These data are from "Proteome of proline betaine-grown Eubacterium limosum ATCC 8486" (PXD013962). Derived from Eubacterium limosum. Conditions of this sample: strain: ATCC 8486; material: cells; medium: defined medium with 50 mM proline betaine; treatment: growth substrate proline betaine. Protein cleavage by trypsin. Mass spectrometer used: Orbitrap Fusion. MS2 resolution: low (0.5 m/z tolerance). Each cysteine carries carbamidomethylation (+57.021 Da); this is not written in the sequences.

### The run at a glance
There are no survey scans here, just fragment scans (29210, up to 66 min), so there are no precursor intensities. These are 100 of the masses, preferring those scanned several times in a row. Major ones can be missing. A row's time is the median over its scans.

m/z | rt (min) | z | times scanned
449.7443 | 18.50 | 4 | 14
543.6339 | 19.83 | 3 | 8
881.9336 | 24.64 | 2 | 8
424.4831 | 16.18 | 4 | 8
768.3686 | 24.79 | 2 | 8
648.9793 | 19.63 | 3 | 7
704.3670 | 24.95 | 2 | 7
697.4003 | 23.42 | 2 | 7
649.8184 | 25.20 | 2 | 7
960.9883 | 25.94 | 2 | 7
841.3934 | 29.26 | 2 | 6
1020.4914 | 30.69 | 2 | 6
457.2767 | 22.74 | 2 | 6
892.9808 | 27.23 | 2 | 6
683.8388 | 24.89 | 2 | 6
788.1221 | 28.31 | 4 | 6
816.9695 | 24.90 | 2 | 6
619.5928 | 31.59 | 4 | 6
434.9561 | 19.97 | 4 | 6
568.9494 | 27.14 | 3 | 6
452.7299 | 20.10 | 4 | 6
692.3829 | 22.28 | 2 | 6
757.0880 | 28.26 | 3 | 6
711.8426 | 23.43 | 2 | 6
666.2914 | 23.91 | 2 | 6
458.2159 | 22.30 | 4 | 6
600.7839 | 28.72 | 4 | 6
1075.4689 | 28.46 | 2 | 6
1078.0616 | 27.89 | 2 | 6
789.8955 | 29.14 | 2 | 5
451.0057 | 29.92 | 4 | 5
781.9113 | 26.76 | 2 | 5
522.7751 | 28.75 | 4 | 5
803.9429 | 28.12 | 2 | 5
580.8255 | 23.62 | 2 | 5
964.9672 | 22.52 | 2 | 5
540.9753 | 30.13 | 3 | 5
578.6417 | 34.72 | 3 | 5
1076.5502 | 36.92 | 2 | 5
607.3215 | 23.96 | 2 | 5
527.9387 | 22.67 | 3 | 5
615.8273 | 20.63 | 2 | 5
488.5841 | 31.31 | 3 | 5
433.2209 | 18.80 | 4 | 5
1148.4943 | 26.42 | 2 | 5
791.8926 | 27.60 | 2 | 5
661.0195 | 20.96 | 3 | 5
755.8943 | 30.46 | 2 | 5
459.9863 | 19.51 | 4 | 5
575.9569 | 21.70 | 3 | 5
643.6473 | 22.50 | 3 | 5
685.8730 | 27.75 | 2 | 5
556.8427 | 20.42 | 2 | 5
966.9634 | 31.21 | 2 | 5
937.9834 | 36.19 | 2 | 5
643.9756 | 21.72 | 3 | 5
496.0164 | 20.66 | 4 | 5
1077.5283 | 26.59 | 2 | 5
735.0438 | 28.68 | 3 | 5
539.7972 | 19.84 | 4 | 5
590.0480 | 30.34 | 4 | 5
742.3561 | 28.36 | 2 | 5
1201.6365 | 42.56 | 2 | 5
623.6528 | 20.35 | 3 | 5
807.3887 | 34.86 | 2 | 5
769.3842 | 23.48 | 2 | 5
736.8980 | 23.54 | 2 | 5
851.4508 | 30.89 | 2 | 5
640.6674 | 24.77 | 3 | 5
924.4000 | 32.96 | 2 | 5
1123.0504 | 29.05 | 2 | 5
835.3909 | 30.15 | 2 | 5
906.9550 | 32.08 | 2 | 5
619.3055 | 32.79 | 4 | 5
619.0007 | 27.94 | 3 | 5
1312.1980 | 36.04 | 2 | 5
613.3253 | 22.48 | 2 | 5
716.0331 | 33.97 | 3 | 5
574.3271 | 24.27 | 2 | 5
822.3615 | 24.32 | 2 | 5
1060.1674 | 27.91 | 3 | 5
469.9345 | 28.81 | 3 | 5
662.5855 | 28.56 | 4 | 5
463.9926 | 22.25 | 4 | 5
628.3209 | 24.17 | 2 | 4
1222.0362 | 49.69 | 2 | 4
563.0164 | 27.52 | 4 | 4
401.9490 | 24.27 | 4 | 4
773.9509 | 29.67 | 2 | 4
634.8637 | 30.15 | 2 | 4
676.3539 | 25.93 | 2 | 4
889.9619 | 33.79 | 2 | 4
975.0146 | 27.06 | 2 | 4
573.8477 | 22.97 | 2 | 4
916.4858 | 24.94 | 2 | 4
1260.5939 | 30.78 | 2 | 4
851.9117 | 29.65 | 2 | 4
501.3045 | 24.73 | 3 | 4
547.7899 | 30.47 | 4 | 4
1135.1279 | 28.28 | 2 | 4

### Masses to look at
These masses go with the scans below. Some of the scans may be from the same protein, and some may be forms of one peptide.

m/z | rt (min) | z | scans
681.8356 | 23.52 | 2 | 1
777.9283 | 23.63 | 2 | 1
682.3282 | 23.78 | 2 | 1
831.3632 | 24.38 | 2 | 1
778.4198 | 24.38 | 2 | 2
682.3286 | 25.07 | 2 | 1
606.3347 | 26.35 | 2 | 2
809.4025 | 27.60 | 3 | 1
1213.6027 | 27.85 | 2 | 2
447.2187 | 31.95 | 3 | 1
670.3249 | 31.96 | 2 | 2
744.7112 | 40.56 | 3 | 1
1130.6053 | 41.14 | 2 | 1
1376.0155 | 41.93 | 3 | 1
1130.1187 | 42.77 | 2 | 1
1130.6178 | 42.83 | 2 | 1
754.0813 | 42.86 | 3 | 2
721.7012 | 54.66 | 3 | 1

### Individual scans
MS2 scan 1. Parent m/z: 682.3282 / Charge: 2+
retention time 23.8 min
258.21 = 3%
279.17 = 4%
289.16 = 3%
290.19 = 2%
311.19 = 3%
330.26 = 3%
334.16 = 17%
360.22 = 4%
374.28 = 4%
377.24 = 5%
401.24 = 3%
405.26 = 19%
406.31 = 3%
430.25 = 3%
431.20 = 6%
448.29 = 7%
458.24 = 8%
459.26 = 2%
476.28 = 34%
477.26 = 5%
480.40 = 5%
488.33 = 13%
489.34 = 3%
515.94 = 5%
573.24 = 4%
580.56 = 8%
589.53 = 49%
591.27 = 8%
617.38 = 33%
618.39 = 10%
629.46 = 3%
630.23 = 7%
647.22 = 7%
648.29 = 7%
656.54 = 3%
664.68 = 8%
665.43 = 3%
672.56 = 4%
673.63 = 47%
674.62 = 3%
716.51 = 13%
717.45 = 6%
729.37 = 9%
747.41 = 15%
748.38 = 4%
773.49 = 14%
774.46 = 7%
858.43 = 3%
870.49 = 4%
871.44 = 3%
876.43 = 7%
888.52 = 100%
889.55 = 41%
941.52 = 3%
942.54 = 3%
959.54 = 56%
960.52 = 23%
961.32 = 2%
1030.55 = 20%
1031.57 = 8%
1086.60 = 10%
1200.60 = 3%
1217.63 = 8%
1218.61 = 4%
Peptide call: GEFAAN[Deamidated]GVENNLK
ID confidence: 99%
Source protein: Peptidyl-prolyl cis-trans isomerase (B2M23_10255, A0AAC9QU10)
Fragment annotation: y3+ +NLK = 374.28 | y4+ +N = 488.33 | y5+ +E = 617.38 | y6+ +V = 716.51 | y7+ +G = 773.49 | y8+ +N[Deamidated] = 888.52 | y9+ +A = 959.54 | y9++ = 480.40 | y10+ +A = 1030.55 | y10++ = 515.94 | y11++ +F = 589.53 | b3+ +GEF = 334.16 | b4+ +A = 405.26 | b5+ +A = 476.28 | b6+ +N[Deamidated] = 591.27 | b7+ +G = 648.29 | b8+ +V = 747.41 | b9+ +E = 876.43 | b12+ +NNL = 1217.63 | y8-H2O+ = 870.49 | y9-H2O+ = 941.52 | y11-H2O++ = 580.56 | b5-H2O+ = 458.24 | b6-H2O+ = 573.24 | b7-H2O+ = 630.23 | b8-H2O+ = 729.37 | b9-H2O+ = 858.43 | b11-H2O+ = 1086.60 | b12-NH3+ = 1200.60 | a4+ = 377.24 | a5+ = 448.29 | prec-H2O++ = 673.63 | b4+ isotope = 406.31 | b5+ isotope = 477.26 | y4+ isotope = 489.34 | y5+ isotope = 618.39 | y6+ isotope = 717.45 | b8+ isotope = 748.38 | y7+ isotope = 774.46 | y8+ isotope = 889.55 | y9+ isotope = 960.52 | y10+ isotope = 1031.57 | b12+ isotope = 1218.61

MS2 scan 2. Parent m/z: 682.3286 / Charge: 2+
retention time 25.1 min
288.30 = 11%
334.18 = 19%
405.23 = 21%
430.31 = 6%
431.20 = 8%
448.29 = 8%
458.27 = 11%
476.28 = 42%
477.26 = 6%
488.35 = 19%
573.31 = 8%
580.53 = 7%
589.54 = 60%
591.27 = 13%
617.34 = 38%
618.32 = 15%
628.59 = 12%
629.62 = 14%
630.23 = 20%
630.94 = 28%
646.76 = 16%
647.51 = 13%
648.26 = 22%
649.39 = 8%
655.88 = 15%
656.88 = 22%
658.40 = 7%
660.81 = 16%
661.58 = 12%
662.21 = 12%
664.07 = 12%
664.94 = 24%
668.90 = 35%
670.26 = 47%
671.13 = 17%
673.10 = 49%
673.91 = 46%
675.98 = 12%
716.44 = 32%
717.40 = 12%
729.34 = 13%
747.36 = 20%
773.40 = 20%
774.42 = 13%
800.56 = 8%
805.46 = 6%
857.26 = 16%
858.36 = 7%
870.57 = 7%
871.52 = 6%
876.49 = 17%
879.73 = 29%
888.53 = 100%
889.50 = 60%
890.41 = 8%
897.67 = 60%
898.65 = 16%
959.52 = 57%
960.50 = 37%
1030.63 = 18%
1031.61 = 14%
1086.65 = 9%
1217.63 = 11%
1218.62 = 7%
Same precursor as scan 1. Recurring here: that scan's y4+, y5+, y6+, y7+, y8+, y9+, y10+ and y11++.
Peptide call: GEFAAN[Deamidated]GVENNLK
ID confidence: 98%
Source protein: Peptidyl-prolyl cis-trans isomerase (B2M23_10255, A0AAC9QU10)
Fragment annotation: y4+ = 488.35 | y5+ +E = 617.34 | y6+ +V = 716.44 | y7+ +G = 773.40 | y8+ +N[Deamidated] = 888.53 | y9+ +A = 959.52 | y10+ +A = 1030.63 | y11++ +F = 589.54 | b3+ +GEF = 334.18 | b4+ +A = 405.23 | b5+ +A = 476.28 | b6+ +N[Deamidated] = 591.27 | b7+ +G = 648.26 | b8+ +V = 747.36 | b9+ +E = 876.49 | b12+ +NNL = 1217.63 | y8-H2O+ = 870.57 | y11-H2O++ = 580.53 | b5-H2O+ = 458.27 | b6-H2O+ = 573.31 | b7-H2O+ = 630.23 | b8-H2O+ = 729.34 | a5+ = 448.29 | prec-H2O++ = 673.10 | b5+ isotope = 477.26 | y5+ isotope = 618.32 | b7+ isotope = 649.39 | y6+ isotope = 717.40 | y8+ isotope = 889.50 | y9+ isotope = 960.50 | y10+ isotope = 1031.61 | b12+ isotope = 1218.62

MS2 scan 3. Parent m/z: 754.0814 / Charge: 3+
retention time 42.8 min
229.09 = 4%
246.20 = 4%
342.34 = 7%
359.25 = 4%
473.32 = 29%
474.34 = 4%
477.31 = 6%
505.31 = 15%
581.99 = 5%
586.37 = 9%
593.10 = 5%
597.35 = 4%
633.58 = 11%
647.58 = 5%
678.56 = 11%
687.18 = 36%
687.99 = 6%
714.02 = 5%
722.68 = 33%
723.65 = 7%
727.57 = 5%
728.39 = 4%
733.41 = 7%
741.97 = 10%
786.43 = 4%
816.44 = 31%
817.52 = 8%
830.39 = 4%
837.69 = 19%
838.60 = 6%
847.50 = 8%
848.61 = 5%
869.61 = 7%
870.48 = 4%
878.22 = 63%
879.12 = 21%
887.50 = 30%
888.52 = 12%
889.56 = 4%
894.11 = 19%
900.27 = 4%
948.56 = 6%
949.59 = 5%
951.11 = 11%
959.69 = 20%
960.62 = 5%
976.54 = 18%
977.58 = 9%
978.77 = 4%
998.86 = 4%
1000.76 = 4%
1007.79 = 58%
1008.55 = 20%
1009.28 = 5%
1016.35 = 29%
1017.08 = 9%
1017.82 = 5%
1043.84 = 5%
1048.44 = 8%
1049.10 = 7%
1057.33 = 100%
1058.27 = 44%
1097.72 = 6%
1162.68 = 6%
Peptide call: VELYPDVAPISVENFLNLVK isolated at M+1
ID confidence: 99%
Source protein: Peptidyl-prolyl cis-trans isomerase (B2M23_10255, A0AAC9QU10)
Fragment annotation: y2+ +VK = 246.20 | y3+ +L = 359.25 | y4+ +N = 473.32 | y5+ +L = 586.37 | y6+ +F = 733.41 | y7+ +N = 847.50 | y8+ +E = 976.54 | y10+ +SV = 1162.68 | y10++ = 581.99 | y12++ +PI = 687.18 | y13++ +A = 722.68 | y16++ +PDV = 878.22 | y17++ +Y = 959.69 | y18++ +L = 1016.35 | b2+ +VE = 229.09 | b4+ +LY = 505.31 | b7+ +PDV = 816.44 | b8+ +A = 887.50 | b10+ +PI = 1097.72 | b15++ = 837.69 | b16++ +L = 894.11 | b17++ +N = 951.11 | b18++ +L = 1007.79 | b19++ +V = 1057.33 | b12-H2O++ = 633.58 | a4+ = 477.31 | y4+ isotope = 474.34 | b7+ isotope = 817.52 | y7+ isotope = 848.61 | b8+ isotope = 888.52 | y8+ isotope = 977.58

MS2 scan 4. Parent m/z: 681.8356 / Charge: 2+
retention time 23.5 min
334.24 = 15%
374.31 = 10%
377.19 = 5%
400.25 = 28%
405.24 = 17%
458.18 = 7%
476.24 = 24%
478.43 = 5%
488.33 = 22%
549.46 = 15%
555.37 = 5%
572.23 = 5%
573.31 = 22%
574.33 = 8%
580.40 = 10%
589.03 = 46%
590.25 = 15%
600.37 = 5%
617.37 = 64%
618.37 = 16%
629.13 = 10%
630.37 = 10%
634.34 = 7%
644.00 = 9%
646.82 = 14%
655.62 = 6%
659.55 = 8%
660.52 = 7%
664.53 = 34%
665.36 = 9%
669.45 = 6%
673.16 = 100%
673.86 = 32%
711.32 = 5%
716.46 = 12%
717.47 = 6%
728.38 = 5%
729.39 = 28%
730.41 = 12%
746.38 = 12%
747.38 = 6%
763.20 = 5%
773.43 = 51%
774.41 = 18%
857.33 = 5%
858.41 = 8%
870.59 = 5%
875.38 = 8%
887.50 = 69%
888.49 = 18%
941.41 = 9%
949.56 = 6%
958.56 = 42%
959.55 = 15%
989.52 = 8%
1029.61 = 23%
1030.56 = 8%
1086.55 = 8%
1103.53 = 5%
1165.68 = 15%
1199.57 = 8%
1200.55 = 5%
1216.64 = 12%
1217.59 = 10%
Relative to scan 1, this peptide measures about 0.99 Da lighter. The peaks in common include that scan's b3+, b4+, b5+, y3+, y4+, y5+, y6+ and y7+.
Peptide call: GEFAANGVENNLK
ID confidence: 99%
Source protein: Peptidyl-prolyl cis-trans isomerase (B2M23_10255, A0AAC9QU10)
Fragment annotation: y3+ +NLK = 374.31 | y4+ +N = 488.33 | y5+ +E = 617.37 | y6+ +V = 716.46 | y7+ +G = 773.43 | y8+ +N = 887.50 | y9+ +A = 958.56 | y10+ +A = 1029.61 | y11++ +F = 589.03 | b3+ +GEF = 334.24 | b4+ +A = 405.24 | b5+ +A = 476.24 | b8+ +NGV = 746.38 | b9+ +E = 875.38 | b10+ +N = 989.52 | b11+ +N = 1103.53 | b12+ +L = 1216.64 | y5-NH3+ = 600.37 | y8-NH3+ = 870.59 | b5-H2O+ = 458.18 | b6-H2O+ = 572.23 | b6-NH3+ = 573.31 | b7-NH3+ = 630.37 | b8-H2O+ = 728.38 | b8-NH3+ = 729.39 | b9-H2O+ = 857.33 | b9-NH3+ = 858.41 | b11-NH3+ = 1086.55 | b12-NH3+ = 1199.57 | a4+ = 377.19 | prec-H2O++ = 673.16 | b6-NH3+ isotope = 574.33 | y5+ isotope = 618.37 | y6+ isotope = 717.47 | b8-NH3+ isotope = 730.41 | b8+ isotope = 747.38 | y7+ isotope = 774.41 | y8+ isotope = 888.49 | y9+ isotope = 959.55 | y10+ isotope = 1030.56 | b12-NH3+ isotope = 1200.55 | b12+ isotope = 1217.59

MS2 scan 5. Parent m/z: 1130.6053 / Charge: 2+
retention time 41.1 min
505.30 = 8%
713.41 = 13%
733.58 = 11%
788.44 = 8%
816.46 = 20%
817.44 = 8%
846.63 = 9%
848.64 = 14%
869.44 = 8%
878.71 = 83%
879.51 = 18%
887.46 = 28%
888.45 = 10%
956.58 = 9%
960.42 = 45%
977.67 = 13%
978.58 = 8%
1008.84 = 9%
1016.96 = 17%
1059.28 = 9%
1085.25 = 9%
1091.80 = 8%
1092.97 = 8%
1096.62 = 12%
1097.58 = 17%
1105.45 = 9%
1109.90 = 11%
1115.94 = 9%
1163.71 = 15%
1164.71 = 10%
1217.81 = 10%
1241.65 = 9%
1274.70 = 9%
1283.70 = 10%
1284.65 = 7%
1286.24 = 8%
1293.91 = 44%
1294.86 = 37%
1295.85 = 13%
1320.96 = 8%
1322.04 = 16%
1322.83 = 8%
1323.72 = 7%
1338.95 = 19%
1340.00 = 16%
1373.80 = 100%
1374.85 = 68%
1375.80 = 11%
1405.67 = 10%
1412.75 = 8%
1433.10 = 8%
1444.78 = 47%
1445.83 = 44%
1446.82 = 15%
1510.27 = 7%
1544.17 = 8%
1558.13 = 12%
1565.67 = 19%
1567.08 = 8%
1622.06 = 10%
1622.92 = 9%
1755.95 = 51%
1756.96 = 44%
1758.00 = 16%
Peptide call: VELYPDVAPISVEN[Deamidated]FLNLVK
ID confidence: 80%
Alternatives: VELYPDVAPISVENFLN[Deamidated]LVK (20%)
Source protein: Peptidyl-prolyl cis-trans isomerase (B2M23_10255, A0AAC9QU10)
Fragment annotation under the best match: y6+ = 733.58 | y7+ +N[Deamidated] = 848.64 | y8+ +E = 977.67 | y10+ +SV = 1163.71 | y12+ +PI = 1373.80 | y13+ +A = 1444.78 | y16+ +PDV = 1755.95 | y16++ = 878.71 | y17++ +Y = 960.42 | b4+ = 505.30 | b7+ +PDV = 816.46 | b8+ +A = 887.46 | b10+ +PI = 1097.58 | b12+ +SV = 1283.70 | b13+ +E = 1412.75 | b8-H2O+ = 869.44 | a7+ = 788.44 | a9+ = 956.58 | b7+ isotope = 817.44 | b8+ isotope = 888.45 | y8+ isotope = 978.58 | y10+ isotope = 1164.71 | b12+ isotope = 1284.65 | y12+ isotope = 1374.85 | y13+ isotope = 1445.83 | y16+ isotope = 1756.96

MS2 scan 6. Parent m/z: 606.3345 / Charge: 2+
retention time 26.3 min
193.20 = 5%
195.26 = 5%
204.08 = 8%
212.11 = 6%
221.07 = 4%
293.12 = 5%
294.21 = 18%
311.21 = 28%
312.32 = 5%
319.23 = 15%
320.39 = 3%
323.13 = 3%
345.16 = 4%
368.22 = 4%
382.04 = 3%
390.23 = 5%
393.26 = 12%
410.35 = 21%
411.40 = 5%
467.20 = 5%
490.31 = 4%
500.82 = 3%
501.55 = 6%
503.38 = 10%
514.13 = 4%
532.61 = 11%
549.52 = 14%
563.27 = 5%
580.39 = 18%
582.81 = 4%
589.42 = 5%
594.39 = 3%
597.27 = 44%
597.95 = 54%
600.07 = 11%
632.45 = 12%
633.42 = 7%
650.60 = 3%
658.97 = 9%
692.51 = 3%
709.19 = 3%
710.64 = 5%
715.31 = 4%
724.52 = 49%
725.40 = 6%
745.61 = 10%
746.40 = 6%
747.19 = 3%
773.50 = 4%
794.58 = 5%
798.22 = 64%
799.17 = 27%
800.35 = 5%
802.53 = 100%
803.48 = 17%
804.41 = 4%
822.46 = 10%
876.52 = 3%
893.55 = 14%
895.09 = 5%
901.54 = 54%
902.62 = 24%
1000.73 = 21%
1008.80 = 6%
Peptide call: NPVVGIELAN[Deamidated]GK
ID confidence: 99%
Source protein: Peptidyl-prolyl cis-trans isomerase (B2M23_10255, A0AAC9QU10)
Fragment annotation: y2+ +GK = 204.08 | y3+ +N[Deamidated] = 319.23 | y4+ +A = 390.23 | y5+ +L = 503.38 | y6+ +E = 632.45 | y7+ +I = 745.61 | y8+ +G = 802.53 | y9+ +V = 901.54 | y10+ +V = 1000.73 | y10++ = 500.82 | y11++ +P = 549.52 | b2+ +NP = 212.11 | b3+ +V = 311.21 | b4+ +V = 410.35 | b5+ +G = 467.20 | b6+ +I = 580.39 | b8+ +EL = 822.46 | b9+ +A = 893.55 | b2-NH3+ = 195.26 | b3-NH3+ = 294.21 | b4-NH3+ = 393.26 | b7-NH3+ = 692.51 | b9-NH3+ = 876.52 | a8+ = 794.58 | prec-H2O++ = 597.27 | b4+ isotope = 411.40 | y8+ isotope = 803.48 | y9+ isotope = 902.62

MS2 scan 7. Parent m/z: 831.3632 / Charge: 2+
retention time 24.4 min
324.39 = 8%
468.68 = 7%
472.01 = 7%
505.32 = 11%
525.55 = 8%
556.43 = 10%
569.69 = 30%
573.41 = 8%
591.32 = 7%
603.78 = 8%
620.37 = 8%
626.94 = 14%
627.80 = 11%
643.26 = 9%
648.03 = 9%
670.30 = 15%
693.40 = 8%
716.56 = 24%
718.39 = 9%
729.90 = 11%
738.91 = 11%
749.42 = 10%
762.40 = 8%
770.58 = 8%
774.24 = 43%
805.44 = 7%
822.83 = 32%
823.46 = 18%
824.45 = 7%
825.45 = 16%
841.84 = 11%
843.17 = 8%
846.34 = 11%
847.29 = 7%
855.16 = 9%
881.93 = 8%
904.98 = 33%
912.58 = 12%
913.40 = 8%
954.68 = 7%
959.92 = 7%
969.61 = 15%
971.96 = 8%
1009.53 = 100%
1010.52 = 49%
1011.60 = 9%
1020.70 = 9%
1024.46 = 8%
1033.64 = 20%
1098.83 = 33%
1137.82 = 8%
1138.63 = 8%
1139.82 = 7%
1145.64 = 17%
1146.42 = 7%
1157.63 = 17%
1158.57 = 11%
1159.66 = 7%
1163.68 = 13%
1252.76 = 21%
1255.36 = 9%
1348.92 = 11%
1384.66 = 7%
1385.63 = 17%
Peptide call: DYMDKPYEDQVMK
ID confidence: 99%
Source protein: Peptidyl-prolyl cis-trans isomerase (B2M23_10255, A0AAC9QU10)
Fragment annotation: y5+ = 620.37 | y6+ +E = 749.42 | y7+ +Y = 912.58 | y8+ +P = 1009.53 | y9+ +K = 1137.82 | y9++ = 569.69 | y10+ +D = 1252.76 | y10++ = 626.94 | y12++ +YM = 774.24 | b9+ = 1157.63 | b11+ +QV = 1384.66 | b8-H2O+ = 1024.46 | y4+ or y8++ = 505.32 | prec-H2O++ = 822.83 | y7+ isotope = 913.40 | y8+ isotope = 1010.52 | b9+ isotope = 1158.57

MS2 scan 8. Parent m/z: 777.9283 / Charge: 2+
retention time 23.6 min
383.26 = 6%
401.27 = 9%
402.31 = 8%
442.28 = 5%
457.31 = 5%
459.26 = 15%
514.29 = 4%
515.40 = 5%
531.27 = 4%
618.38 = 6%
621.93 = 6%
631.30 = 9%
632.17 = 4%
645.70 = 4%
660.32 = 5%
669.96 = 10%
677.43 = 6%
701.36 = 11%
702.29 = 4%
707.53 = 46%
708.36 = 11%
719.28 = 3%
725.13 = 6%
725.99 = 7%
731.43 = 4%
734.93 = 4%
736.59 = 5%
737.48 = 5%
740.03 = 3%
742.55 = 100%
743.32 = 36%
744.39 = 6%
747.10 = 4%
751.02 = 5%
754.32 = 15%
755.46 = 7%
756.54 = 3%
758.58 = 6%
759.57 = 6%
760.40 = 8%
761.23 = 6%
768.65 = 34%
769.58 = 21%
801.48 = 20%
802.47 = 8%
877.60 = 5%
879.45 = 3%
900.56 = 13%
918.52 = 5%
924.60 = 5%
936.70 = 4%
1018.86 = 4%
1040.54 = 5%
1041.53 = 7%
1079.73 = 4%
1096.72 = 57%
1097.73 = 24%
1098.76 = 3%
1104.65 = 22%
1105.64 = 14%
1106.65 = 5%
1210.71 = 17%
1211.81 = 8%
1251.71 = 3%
Peptide call: SEKNPVVGIELANGK
ID confidence: 99%
Source protein: Peptidyl-prolyl cis-trans isomerase (B2M23_10255, A0AAC9QU10)
Fragment annotation: y6+ = 631.30 | y8+ +GI = 801.48 | y8++ = 401.27 | y9+ +V = 900.56 | y11+ +PV = 1096.72 | y12+ +N = 1210.71 | y13++ +K = 669.96 | b4+ = 459.26 | b7+ +PVV = 754.32 | b9+ +GI = 924.60 | y11-NH3+ = 1079.73 | b4-NH3+ = 442.28 | b7-NH3+ = 737.48 | prec-H2O++ = 768.65 | y6+ isotope = 632.17 | b7+ isotope = 755.46 | y8+ isotope = 802.47 | y11+ isotope = 1097.73 | y12+ isotope = 1211.81

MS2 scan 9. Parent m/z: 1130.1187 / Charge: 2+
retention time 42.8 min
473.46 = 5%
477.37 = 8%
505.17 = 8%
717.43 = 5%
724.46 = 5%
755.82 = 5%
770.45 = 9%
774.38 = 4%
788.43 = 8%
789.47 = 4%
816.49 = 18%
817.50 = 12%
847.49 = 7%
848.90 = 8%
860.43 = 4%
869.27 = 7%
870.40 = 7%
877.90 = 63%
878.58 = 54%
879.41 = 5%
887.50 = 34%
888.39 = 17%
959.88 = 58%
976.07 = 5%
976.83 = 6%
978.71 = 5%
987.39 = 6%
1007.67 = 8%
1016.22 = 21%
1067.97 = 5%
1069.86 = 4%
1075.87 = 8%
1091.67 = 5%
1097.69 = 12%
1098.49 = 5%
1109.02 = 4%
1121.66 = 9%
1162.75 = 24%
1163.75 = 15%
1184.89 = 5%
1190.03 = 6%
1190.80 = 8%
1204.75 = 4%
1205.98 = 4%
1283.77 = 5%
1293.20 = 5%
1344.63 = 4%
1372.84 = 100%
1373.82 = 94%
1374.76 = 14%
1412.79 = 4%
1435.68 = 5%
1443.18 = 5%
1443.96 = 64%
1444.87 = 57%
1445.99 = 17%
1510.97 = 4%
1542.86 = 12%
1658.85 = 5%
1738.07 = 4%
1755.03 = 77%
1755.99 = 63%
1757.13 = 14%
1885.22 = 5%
Peptide call: VELYPDVAPISVENFLNLVK
ID confidence: 99%
Source protein: Peptidyl-prolyl cis-trans isomerase (B2M23_10255, A0AAC9QU10)
Fragment annotation: y4+ = 473.46 | y7+ +NFL = 847.49 | y9+ +VE = 1075.87 | y10+ +S = 1162.75 | y12+ +PI = 1372.84 | y13+ +A = 1443.96 | y14+ +V = 1542.86 | y16+ +PD = 1755.03 | y16++ = 877.90 | y17++ +Y = 959.88 | y18++ +L = 1016.22 | b4+ = 505.17 | b6+ +PD = 717.43 | b7+ +V = 816.49 | b8+ +A = 887.50 | b10+ +PI = 1097.69 | b12+ +SV = 1283.77 | b13+ +E = 1412.79 | y16-NH3+ = 1738.07 | a4+ = 477.37 | a7+ = 788.43 | b7+ isotope = 817.50 | b8+ isotope = 888.39 | b10+ isotope = 1098.49 | y10+ isotope = 1163.75 | y12+ isotope = 1373.82 | y13+ isotope = 1444.87 | y16+ isotope = 1755.99

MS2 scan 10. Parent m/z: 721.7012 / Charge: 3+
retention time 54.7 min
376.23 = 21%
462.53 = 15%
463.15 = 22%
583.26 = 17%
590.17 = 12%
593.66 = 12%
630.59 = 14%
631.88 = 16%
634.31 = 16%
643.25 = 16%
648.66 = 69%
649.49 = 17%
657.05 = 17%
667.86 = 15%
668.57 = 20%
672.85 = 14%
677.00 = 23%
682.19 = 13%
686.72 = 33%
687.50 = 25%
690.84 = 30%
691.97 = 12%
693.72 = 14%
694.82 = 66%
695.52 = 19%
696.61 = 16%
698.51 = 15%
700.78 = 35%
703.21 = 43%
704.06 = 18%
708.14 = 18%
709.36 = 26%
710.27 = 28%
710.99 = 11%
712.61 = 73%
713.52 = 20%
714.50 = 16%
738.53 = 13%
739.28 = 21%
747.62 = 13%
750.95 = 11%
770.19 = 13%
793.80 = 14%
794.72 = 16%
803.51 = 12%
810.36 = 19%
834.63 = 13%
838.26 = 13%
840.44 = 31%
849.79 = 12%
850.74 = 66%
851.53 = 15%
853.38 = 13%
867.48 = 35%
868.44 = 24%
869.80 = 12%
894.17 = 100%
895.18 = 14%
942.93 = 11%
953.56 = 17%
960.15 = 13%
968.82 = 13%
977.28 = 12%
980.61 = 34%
Peptide call: not identified

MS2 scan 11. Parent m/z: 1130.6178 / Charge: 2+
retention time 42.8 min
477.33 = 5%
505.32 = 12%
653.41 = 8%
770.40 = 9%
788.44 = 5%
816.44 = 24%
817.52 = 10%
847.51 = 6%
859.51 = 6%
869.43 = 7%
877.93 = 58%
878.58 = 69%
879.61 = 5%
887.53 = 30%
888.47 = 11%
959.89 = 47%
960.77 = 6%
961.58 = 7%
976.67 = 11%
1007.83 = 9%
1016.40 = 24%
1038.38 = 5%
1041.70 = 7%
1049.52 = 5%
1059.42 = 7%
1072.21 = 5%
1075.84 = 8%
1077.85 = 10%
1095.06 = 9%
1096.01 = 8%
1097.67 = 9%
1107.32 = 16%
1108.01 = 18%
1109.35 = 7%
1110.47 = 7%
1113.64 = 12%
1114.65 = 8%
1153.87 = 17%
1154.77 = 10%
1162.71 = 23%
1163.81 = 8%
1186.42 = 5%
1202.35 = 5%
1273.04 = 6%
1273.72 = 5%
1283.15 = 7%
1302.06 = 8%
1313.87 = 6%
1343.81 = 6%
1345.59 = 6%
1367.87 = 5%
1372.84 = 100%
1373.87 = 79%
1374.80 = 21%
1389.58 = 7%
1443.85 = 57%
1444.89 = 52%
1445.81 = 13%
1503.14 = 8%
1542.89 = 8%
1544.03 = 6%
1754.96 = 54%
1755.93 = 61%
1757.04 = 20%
Peptide call: VELYPDVAPISVENFLNLVK isolated at M+1
ID confidence: 99%
Source protein: Peptidyl-prolyl cis-trans isomerase (B2M23_10255, A0AAC9QU10)
Fragment annotation: y7+ = 847.51 | y8+ +E = 976.67 | y9+ +V = 1075.84 | y10+ +S = 1162.71 | y12+ +PI = 1372.84 | y13+ +A = 1443.85 | y14+ +V = 1542.89 | y16+ +PD = 1754.96 | y16++ = 877.93 | y17++ +Y = 959.89 | y18++ +L = 1016.40 | b4+ = 505.32 | b7+ +PDV = 816.44 | b8+ +A = 887.53 | b10+ +PI = 1097.67 | b8-H2O+ = 869.43 | a4+ = 477.33 | a7+ = 788.44 | a8+ = 859.51 | b7+ isotope = 817.52 | b8+ isotope = 888.47 | y10+ isotope = 1163.81 | y12+ isotope = 1373.87 | y13+ isotope = 1444.89 | y14+ isotope = 1544.03 | y16+ isotope = 1755.93

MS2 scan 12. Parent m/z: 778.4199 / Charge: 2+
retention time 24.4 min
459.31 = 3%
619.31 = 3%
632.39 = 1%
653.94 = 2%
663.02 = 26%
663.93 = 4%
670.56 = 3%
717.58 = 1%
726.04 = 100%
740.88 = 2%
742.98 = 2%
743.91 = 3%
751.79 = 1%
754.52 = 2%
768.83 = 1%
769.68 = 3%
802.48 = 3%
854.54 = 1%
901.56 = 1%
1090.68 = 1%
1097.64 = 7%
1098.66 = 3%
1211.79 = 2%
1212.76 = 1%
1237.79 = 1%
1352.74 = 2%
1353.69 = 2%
Compared with scan 6, this peptide measures about 344.17 Da heavier. The peaks in common include scan 6's y6+ and y8+. Moved by the same mass: scan 6's b4+ to 754.52 (b7+ here), b9+ to 1237.79 (b12+ here).
Peptide call: SEKNPVVGIELAN[Deamidated]GK
ID confidence: 98%
Source protein: Peptidyl-prolyl cis-trans isomerase (B2M23_10255, A0AAC9QU10)
Fragment annotation: y6+ = 632.39 | y8+ +GI = 802.48 | y11+ +PVV = 1097.64 | y12+ +N = 1211.79 | y13++ +K = 670.56 | b4+ = 459.31 | b7+ +PVV = 754.52 | b12+ = 1237.79 | b12++ = 619.31 | b13+ +N[Deamidated] = 1352.74 | y14-H2O++ = 726.04 | prec-H2O++ = 769.68 | y11+ isotope = 1098.66 | y12+ isotope = 1212.76 | b13+ isotope = 1353.69

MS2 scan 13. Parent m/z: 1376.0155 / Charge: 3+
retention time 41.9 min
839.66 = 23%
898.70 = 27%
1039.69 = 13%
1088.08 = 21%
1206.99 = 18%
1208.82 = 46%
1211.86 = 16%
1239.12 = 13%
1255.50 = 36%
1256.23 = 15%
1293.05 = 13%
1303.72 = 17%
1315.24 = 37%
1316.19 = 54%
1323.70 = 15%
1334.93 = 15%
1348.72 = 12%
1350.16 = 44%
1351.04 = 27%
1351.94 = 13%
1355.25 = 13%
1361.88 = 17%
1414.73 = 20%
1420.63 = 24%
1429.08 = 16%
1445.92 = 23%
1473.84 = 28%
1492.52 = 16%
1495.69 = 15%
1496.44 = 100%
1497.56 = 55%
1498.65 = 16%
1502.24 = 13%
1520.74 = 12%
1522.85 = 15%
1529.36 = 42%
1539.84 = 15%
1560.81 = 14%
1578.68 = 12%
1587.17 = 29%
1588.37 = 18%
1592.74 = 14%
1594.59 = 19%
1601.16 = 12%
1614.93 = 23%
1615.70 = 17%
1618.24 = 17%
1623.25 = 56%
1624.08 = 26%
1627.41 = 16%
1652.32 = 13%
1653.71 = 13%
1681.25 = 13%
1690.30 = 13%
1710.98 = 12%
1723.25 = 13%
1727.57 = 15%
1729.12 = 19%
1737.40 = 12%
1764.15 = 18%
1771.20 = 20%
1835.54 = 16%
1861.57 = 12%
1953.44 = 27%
Peptide call: STSEIYTATDPALFGGVEIPIAGLIGDQQGATLGQACFEK
ID confidence: 90%
Source protein: Glycerol kinase (glpK_2, A0A6N3F645)
Fragment annotation: y7+ = 839.66 | y16+ = 1723.25 | y23++ = 1208.82 | y26++ +GGV = 1315.24 | y30++ = 1529.36 | y31++ +D = 1587.17 | y36++ = 1861.57 | b17+ = 1710.98 | b30++ = 1502.24

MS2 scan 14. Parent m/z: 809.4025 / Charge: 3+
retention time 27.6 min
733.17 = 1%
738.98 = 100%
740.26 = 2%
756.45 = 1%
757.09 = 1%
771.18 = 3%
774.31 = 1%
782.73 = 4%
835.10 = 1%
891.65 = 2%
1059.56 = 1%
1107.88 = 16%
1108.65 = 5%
Peptide call: VIPGFMIQGGCPSGTGTGGPGHTIK
ID confidence: 60%
Source protein: Peptidyl-prolyl cis-trans isomerase (B2M23_10255, A0AAC9QU10), if the peptide is right
Fragment annotation: y23++ = 1107.88 | y23+++ = 738.98

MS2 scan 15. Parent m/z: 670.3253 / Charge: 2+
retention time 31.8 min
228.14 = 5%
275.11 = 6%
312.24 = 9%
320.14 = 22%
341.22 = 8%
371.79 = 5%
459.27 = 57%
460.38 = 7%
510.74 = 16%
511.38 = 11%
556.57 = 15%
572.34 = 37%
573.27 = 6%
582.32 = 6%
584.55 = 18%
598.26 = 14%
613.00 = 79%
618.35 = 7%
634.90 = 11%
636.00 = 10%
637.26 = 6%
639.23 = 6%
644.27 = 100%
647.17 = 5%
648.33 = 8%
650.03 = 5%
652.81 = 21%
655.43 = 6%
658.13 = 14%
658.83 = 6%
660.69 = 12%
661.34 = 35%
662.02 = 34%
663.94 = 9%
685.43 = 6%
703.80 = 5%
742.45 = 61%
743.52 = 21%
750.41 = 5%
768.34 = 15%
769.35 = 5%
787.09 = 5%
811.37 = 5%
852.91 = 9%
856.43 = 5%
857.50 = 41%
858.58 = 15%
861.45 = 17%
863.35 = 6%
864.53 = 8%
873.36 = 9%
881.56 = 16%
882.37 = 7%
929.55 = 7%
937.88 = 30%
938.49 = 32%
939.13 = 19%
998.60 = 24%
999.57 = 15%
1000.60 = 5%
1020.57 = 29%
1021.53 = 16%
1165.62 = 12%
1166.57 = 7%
Peptide call: DGFYDGLIFHR
ID confidence: 99%
Source protein: Peptidyl-prolyl cis-trans isomerase (B2M23_10255, A0AAC9QU10)
Fragment annotation: y2+ +HR = 312.24 | y3+ +F = 459.27 | y4+ +I = 572.34 | y5+ +L = 685.43 | y6+ +G = 742.45 | y6++ = 371.79 | y7+ +D = 857.50 | y8+ +Y = 1020.57 | y8++ = 510.74 | y9++ +F = 584.55 | y10++ +G = 613.00 | b3+ +DGF = 320.14 | b5+ +YD = 598.26 | b7+ +GL = 768.34 | b8+ +I = 881.56 | b10+ +FH = 1165.62 | b6-H2O+ = 637.26 | b7-H2O+ = 750.41 | b8-H2O+ = 863.35 | prec-H2O++ = 661.34 | y3+ isotope = 460.38 | y4+ isotope = 573.27 | y6+ isotope = 743.52 | b7+ isotope = 769.35 | y7+ isotope = 858.58 | b8+ isotope = 882.37 | y8+ isotope = 1021.53 | b10+ isotope = 1166.57

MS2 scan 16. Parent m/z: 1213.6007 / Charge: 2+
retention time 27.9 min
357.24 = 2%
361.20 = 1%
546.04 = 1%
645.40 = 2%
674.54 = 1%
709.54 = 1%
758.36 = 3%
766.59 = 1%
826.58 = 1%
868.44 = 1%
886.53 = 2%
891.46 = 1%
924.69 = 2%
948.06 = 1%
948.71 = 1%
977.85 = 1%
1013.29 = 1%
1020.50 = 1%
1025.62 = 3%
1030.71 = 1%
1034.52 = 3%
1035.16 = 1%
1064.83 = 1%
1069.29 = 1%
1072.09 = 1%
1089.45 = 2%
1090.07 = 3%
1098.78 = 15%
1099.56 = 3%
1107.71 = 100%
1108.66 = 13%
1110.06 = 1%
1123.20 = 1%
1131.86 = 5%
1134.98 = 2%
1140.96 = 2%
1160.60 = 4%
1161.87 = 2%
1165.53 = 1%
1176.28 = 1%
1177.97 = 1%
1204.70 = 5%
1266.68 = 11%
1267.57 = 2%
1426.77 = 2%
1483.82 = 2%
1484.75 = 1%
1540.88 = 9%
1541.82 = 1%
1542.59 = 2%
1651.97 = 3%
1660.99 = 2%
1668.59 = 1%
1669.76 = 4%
Peptide call: VIPGFMIQGGCPSGTGTGGPGHTIK
ID confidence: 99%
Source protein: Peptidyl-prolyl cis-trans isomerase (B2M23_10255, A0AAC9QU10)
Fragment annotation: y11+ = 1025.62 | y14+ +PSG = 1266.68 | y16+ +GC = 1483.82 | y17+ +G = 1540.88 | y23++ = 1107.71 | b7+ = 758.36 | b8+ +Q = 886.53 | b11+ +GGC = 1160.60 | y23-H2O++ = 1098.78 | prec-H2O++ = 1204.70 | y14+ isotope = 1267.57

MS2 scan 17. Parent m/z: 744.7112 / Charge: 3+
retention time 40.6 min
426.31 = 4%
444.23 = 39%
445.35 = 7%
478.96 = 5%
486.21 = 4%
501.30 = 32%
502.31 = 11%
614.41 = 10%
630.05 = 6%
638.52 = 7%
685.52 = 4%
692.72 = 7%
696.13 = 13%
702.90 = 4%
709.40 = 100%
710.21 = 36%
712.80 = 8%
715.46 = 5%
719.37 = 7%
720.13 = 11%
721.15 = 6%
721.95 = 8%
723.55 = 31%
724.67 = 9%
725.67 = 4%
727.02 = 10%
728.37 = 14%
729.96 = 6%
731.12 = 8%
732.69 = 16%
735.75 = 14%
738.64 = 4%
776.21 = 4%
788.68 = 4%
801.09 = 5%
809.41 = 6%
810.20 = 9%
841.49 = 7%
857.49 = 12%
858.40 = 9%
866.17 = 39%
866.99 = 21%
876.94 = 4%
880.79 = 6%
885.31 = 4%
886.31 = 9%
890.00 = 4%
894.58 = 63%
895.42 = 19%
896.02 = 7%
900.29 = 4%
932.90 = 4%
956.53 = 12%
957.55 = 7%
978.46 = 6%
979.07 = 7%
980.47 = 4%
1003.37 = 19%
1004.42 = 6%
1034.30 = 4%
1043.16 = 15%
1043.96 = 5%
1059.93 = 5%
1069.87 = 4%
Peptide call: unknown

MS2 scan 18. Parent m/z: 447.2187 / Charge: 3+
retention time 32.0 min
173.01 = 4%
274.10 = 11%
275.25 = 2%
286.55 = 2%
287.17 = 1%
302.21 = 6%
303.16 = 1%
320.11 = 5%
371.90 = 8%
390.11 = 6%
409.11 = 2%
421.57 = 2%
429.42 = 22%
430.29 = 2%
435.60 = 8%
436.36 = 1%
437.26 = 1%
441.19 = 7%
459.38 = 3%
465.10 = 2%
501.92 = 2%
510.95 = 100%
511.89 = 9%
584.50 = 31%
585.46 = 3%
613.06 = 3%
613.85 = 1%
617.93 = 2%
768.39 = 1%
The same neutral mass as scan 15, in a different charge state and at about the same time. Shared peaks include that scan's b3+, b7+, y3+, y6++, y8++, y9++ and y10++.
Peptide call: DGFYDGLIFHR
ID confidence: 99%
Source protein: Peptidyl-prolyl cis-trans isomerase (B2M23_10255, A0AAC9QU10)
Fragment annotation: y3+ +FHR = 459.38 | y6++ +GLI = 371.90 | y7++ +D = 429.42 | y8++ +Y = 510.95 | y9++ +F = 584.50 | y9+++ = 390.11 | y10++ +G = 613.06 | y10+++ = 409.11 | b2+ +DG = 173.01 | b3+ +F = 320.11 | b7+ = 768.39 | b3-H2O+ = 302.21 | b4-H2O+ = 465.10

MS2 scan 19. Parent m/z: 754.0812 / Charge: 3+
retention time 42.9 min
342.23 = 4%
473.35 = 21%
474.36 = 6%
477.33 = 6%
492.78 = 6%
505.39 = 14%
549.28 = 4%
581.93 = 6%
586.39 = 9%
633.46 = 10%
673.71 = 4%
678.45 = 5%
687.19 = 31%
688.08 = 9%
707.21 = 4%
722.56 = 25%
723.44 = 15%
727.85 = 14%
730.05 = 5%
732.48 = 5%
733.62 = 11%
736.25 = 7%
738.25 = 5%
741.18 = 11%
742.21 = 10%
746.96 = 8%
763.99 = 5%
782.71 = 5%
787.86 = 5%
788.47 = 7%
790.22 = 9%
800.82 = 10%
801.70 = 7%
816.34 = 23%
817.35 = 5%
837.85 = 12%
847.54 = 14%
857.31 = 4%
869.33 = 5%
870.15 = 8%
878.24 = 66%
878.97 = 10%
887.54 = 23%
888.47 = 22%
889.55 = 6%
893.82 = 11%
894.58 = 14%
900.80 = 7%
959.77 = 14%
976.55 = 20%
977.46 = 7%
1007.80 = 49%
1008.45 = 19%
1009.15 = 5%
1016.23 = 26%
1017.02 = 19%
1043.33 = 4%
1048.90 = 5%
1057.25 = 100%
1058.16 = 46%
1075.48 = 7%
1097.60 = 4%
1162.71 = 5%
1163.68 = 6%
Peptide call: VELYPDVAPISVENFLNLVK isolated at M+1
ID confidence: 99%
Source protein: Peptidyl-prolyl cis-trans isomerase (B2M23_10255, A0AAC9QU10)
Fragment annotation: y4+ = 473.35 | y5+ +L = 586.39 | y6+ +F = 733.62 | y7+ +N = 847.54 | y8+ +E = 976.55 | y10+ +SV = 1162.71 | y10++ = 581.93 | y12++ +PI = 687.19 | y13++ +A = 722.56 | y16++ +PDV = 878.24 | y17++ +Y = 959.77 | y18++ +L = 1016.23 | b4+ = 505.39 | b7+ +PDV = 816.34 | b8+ +A = 887.54 | b10+ +PI = 1097.60 | b15++ = 837.85 | b16++ +L = 893.82 | b18++ +NL = 1007.80 | b19++ +V = 1057.25 | b12-H2O++ = 633.46 | y4+ isotope = 474.36 | b7+ isotope = 817.35 | y8+ isotope = 977.46

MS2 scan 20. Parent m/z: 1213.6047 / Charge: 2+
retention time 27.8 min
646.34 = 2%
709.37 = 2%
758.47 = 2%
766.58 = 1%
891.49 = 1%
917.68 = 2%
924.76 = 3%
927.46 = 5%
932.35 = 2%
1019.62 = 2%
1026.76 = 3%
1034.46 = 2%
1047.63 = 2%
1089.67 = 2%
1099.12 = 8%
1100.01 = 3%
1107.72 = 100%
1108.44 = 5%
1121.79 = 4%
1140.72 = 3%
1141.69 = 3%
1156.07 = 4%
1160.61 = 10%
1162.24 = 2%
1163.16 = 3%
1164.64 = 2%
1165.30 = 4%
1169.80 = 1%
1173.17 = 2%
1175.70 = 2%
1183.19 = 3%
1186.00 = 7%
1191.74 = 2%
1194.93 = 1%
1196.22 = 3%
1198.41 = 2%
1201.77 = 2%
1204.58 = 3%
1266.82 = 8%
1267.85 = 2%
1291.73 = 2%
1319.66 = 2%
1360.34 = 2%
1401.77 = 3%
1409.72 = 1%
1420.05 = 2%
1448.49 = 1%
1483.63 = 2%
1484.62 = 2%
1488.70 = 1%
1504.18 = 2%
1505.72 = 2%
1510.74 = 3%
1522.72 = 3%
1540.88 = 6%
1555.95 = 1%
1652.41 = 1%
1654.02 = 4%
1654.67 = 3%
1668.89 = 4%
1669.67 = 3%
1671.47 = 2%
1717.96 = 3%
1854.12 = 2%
Same precursor as scan 16 and at about the same time. The peaks in common include scan 16's b7+, b11+, y14+, y17+ and y23++.
Peptide call: VIPGFMIQGGCPSGTGTGGPGHTIK
ID confidence: 99%
Source protein: Peptidyl-prolyl cis-trans isomerase (B2M23_10255, A0AAC9QU10)
Fragment annotation: y8+ = 766.58 | y14+ = 1266.82 | y17+ +GGC = 1540.88 | y18+ +Q = 1668.89 | y23++ = 1107.72 | b7+ = 758.47 | b11+ = 1160.61 | b14+ +PSG = 1401.77 | b18+ = 1717.96 | y14+ isotope = 1267.85

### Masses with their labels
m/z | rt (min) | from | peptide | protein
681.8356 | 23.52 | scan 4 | GEFAANGVENNLK | Peptidyl-prolyl cis-trans isomerase (A0AAC9QU10)
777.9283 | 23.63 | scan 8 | SEKNPVVGIELANGK | Peptidyl-prolyl cis-trans isomerase (A0AAC9QU10)
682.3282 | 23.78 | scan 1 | GEFAAN[Deamidated]GVENNLK | Peptidyl-prolyl cis-trans isomerase (A0AAC9QU10)
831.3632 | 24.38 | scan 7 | DYMDKPYEDQVMK | Peptidyl-prolyl cis-trans isomerase (A0AAC9QU10)
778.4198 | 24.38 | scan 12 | SEKNPVVGIELAN[Deamidated]GK | Peptidyl-prolyl cis-trans isomerase (A0AAC9QU10)
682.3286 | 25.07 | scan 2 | GEFAAN[Deamidated]GVENNLK | Peptidyl-prolyl cis-trans isomerase (A0AAC9QU10)
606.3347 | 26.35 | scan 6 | NPVVGIELAN[Deamidated]GK | Peptidyl-prolyl cis-trans isomerase (A0AAC9QU10)
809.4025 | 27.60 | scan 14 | VIPGFMIQGGCPSGTGTGGPGHTIK (uncertain) | Peptidyl-prolyl cis-trans isomerase (A0AAC9QU10), if the peptide is right
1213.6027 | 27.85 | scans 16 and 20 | VIPGFMIQGGCPSGTGTGGPGHTIK | Peptidyl-prolyl cis-trans isomerase (A0AAC9QU10)
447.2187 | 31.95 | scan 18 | DGFYDGLIFHR | Peptidyl-prolyl cis-trans isomerase (A0AAC9QU10)
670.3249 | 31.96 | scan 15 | DGFYDGLIFHR | Peptidyl-prolyl cis-trans isomerase (A0AAC9QU10)
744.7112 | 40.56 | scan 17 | unlabelled | -
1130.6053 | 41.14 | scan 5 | VELYPDVAPISVEN[Deamidated]FLNLVK (site uncertain) | Peptidyl-prolyl cis-trans isomerase (A0AAC9QU10)
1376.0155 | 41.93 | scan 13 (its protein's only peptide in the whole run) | STSEIYTATDPALFGGVEIPIAGLIGDQQGATLGQACFEK | Glycerol kinase (A0A6N3F645) (rests on one peptide)
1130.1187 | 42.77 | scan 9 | VELYPDVAPISVENFLNLVK | Peptidyl-prolyl cis-trans isomerase (A0AAC9QU10)
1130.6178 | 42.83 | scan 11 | VELYPDVAPISVENFLNLVK isolated at M+1 | Peptidyl-prolyl cis-trans isomerase (A0AAC9QU10)
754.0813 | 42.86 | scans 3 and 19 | VELYPDVAPISVENFLNLVK isolated at M+1 | Peptidyl-prolyl cis-trans isomerase (A0AAC9QU10)
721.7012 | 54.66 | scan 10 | unlabelled | -

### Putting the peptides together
- Scans 1, 2, 3, 4, 5, 6, 7, 8, 9, 11, 12, 15, 16, 18, 19 and 20: 7 peptides of Peptidyl-prolyl cis-trans isomerase (B2M23_10255, A0AAC9QU10). These scans cover residues 2-16, 20-88 and 145-157 of its 164 residues. Scan 14 may belong here too.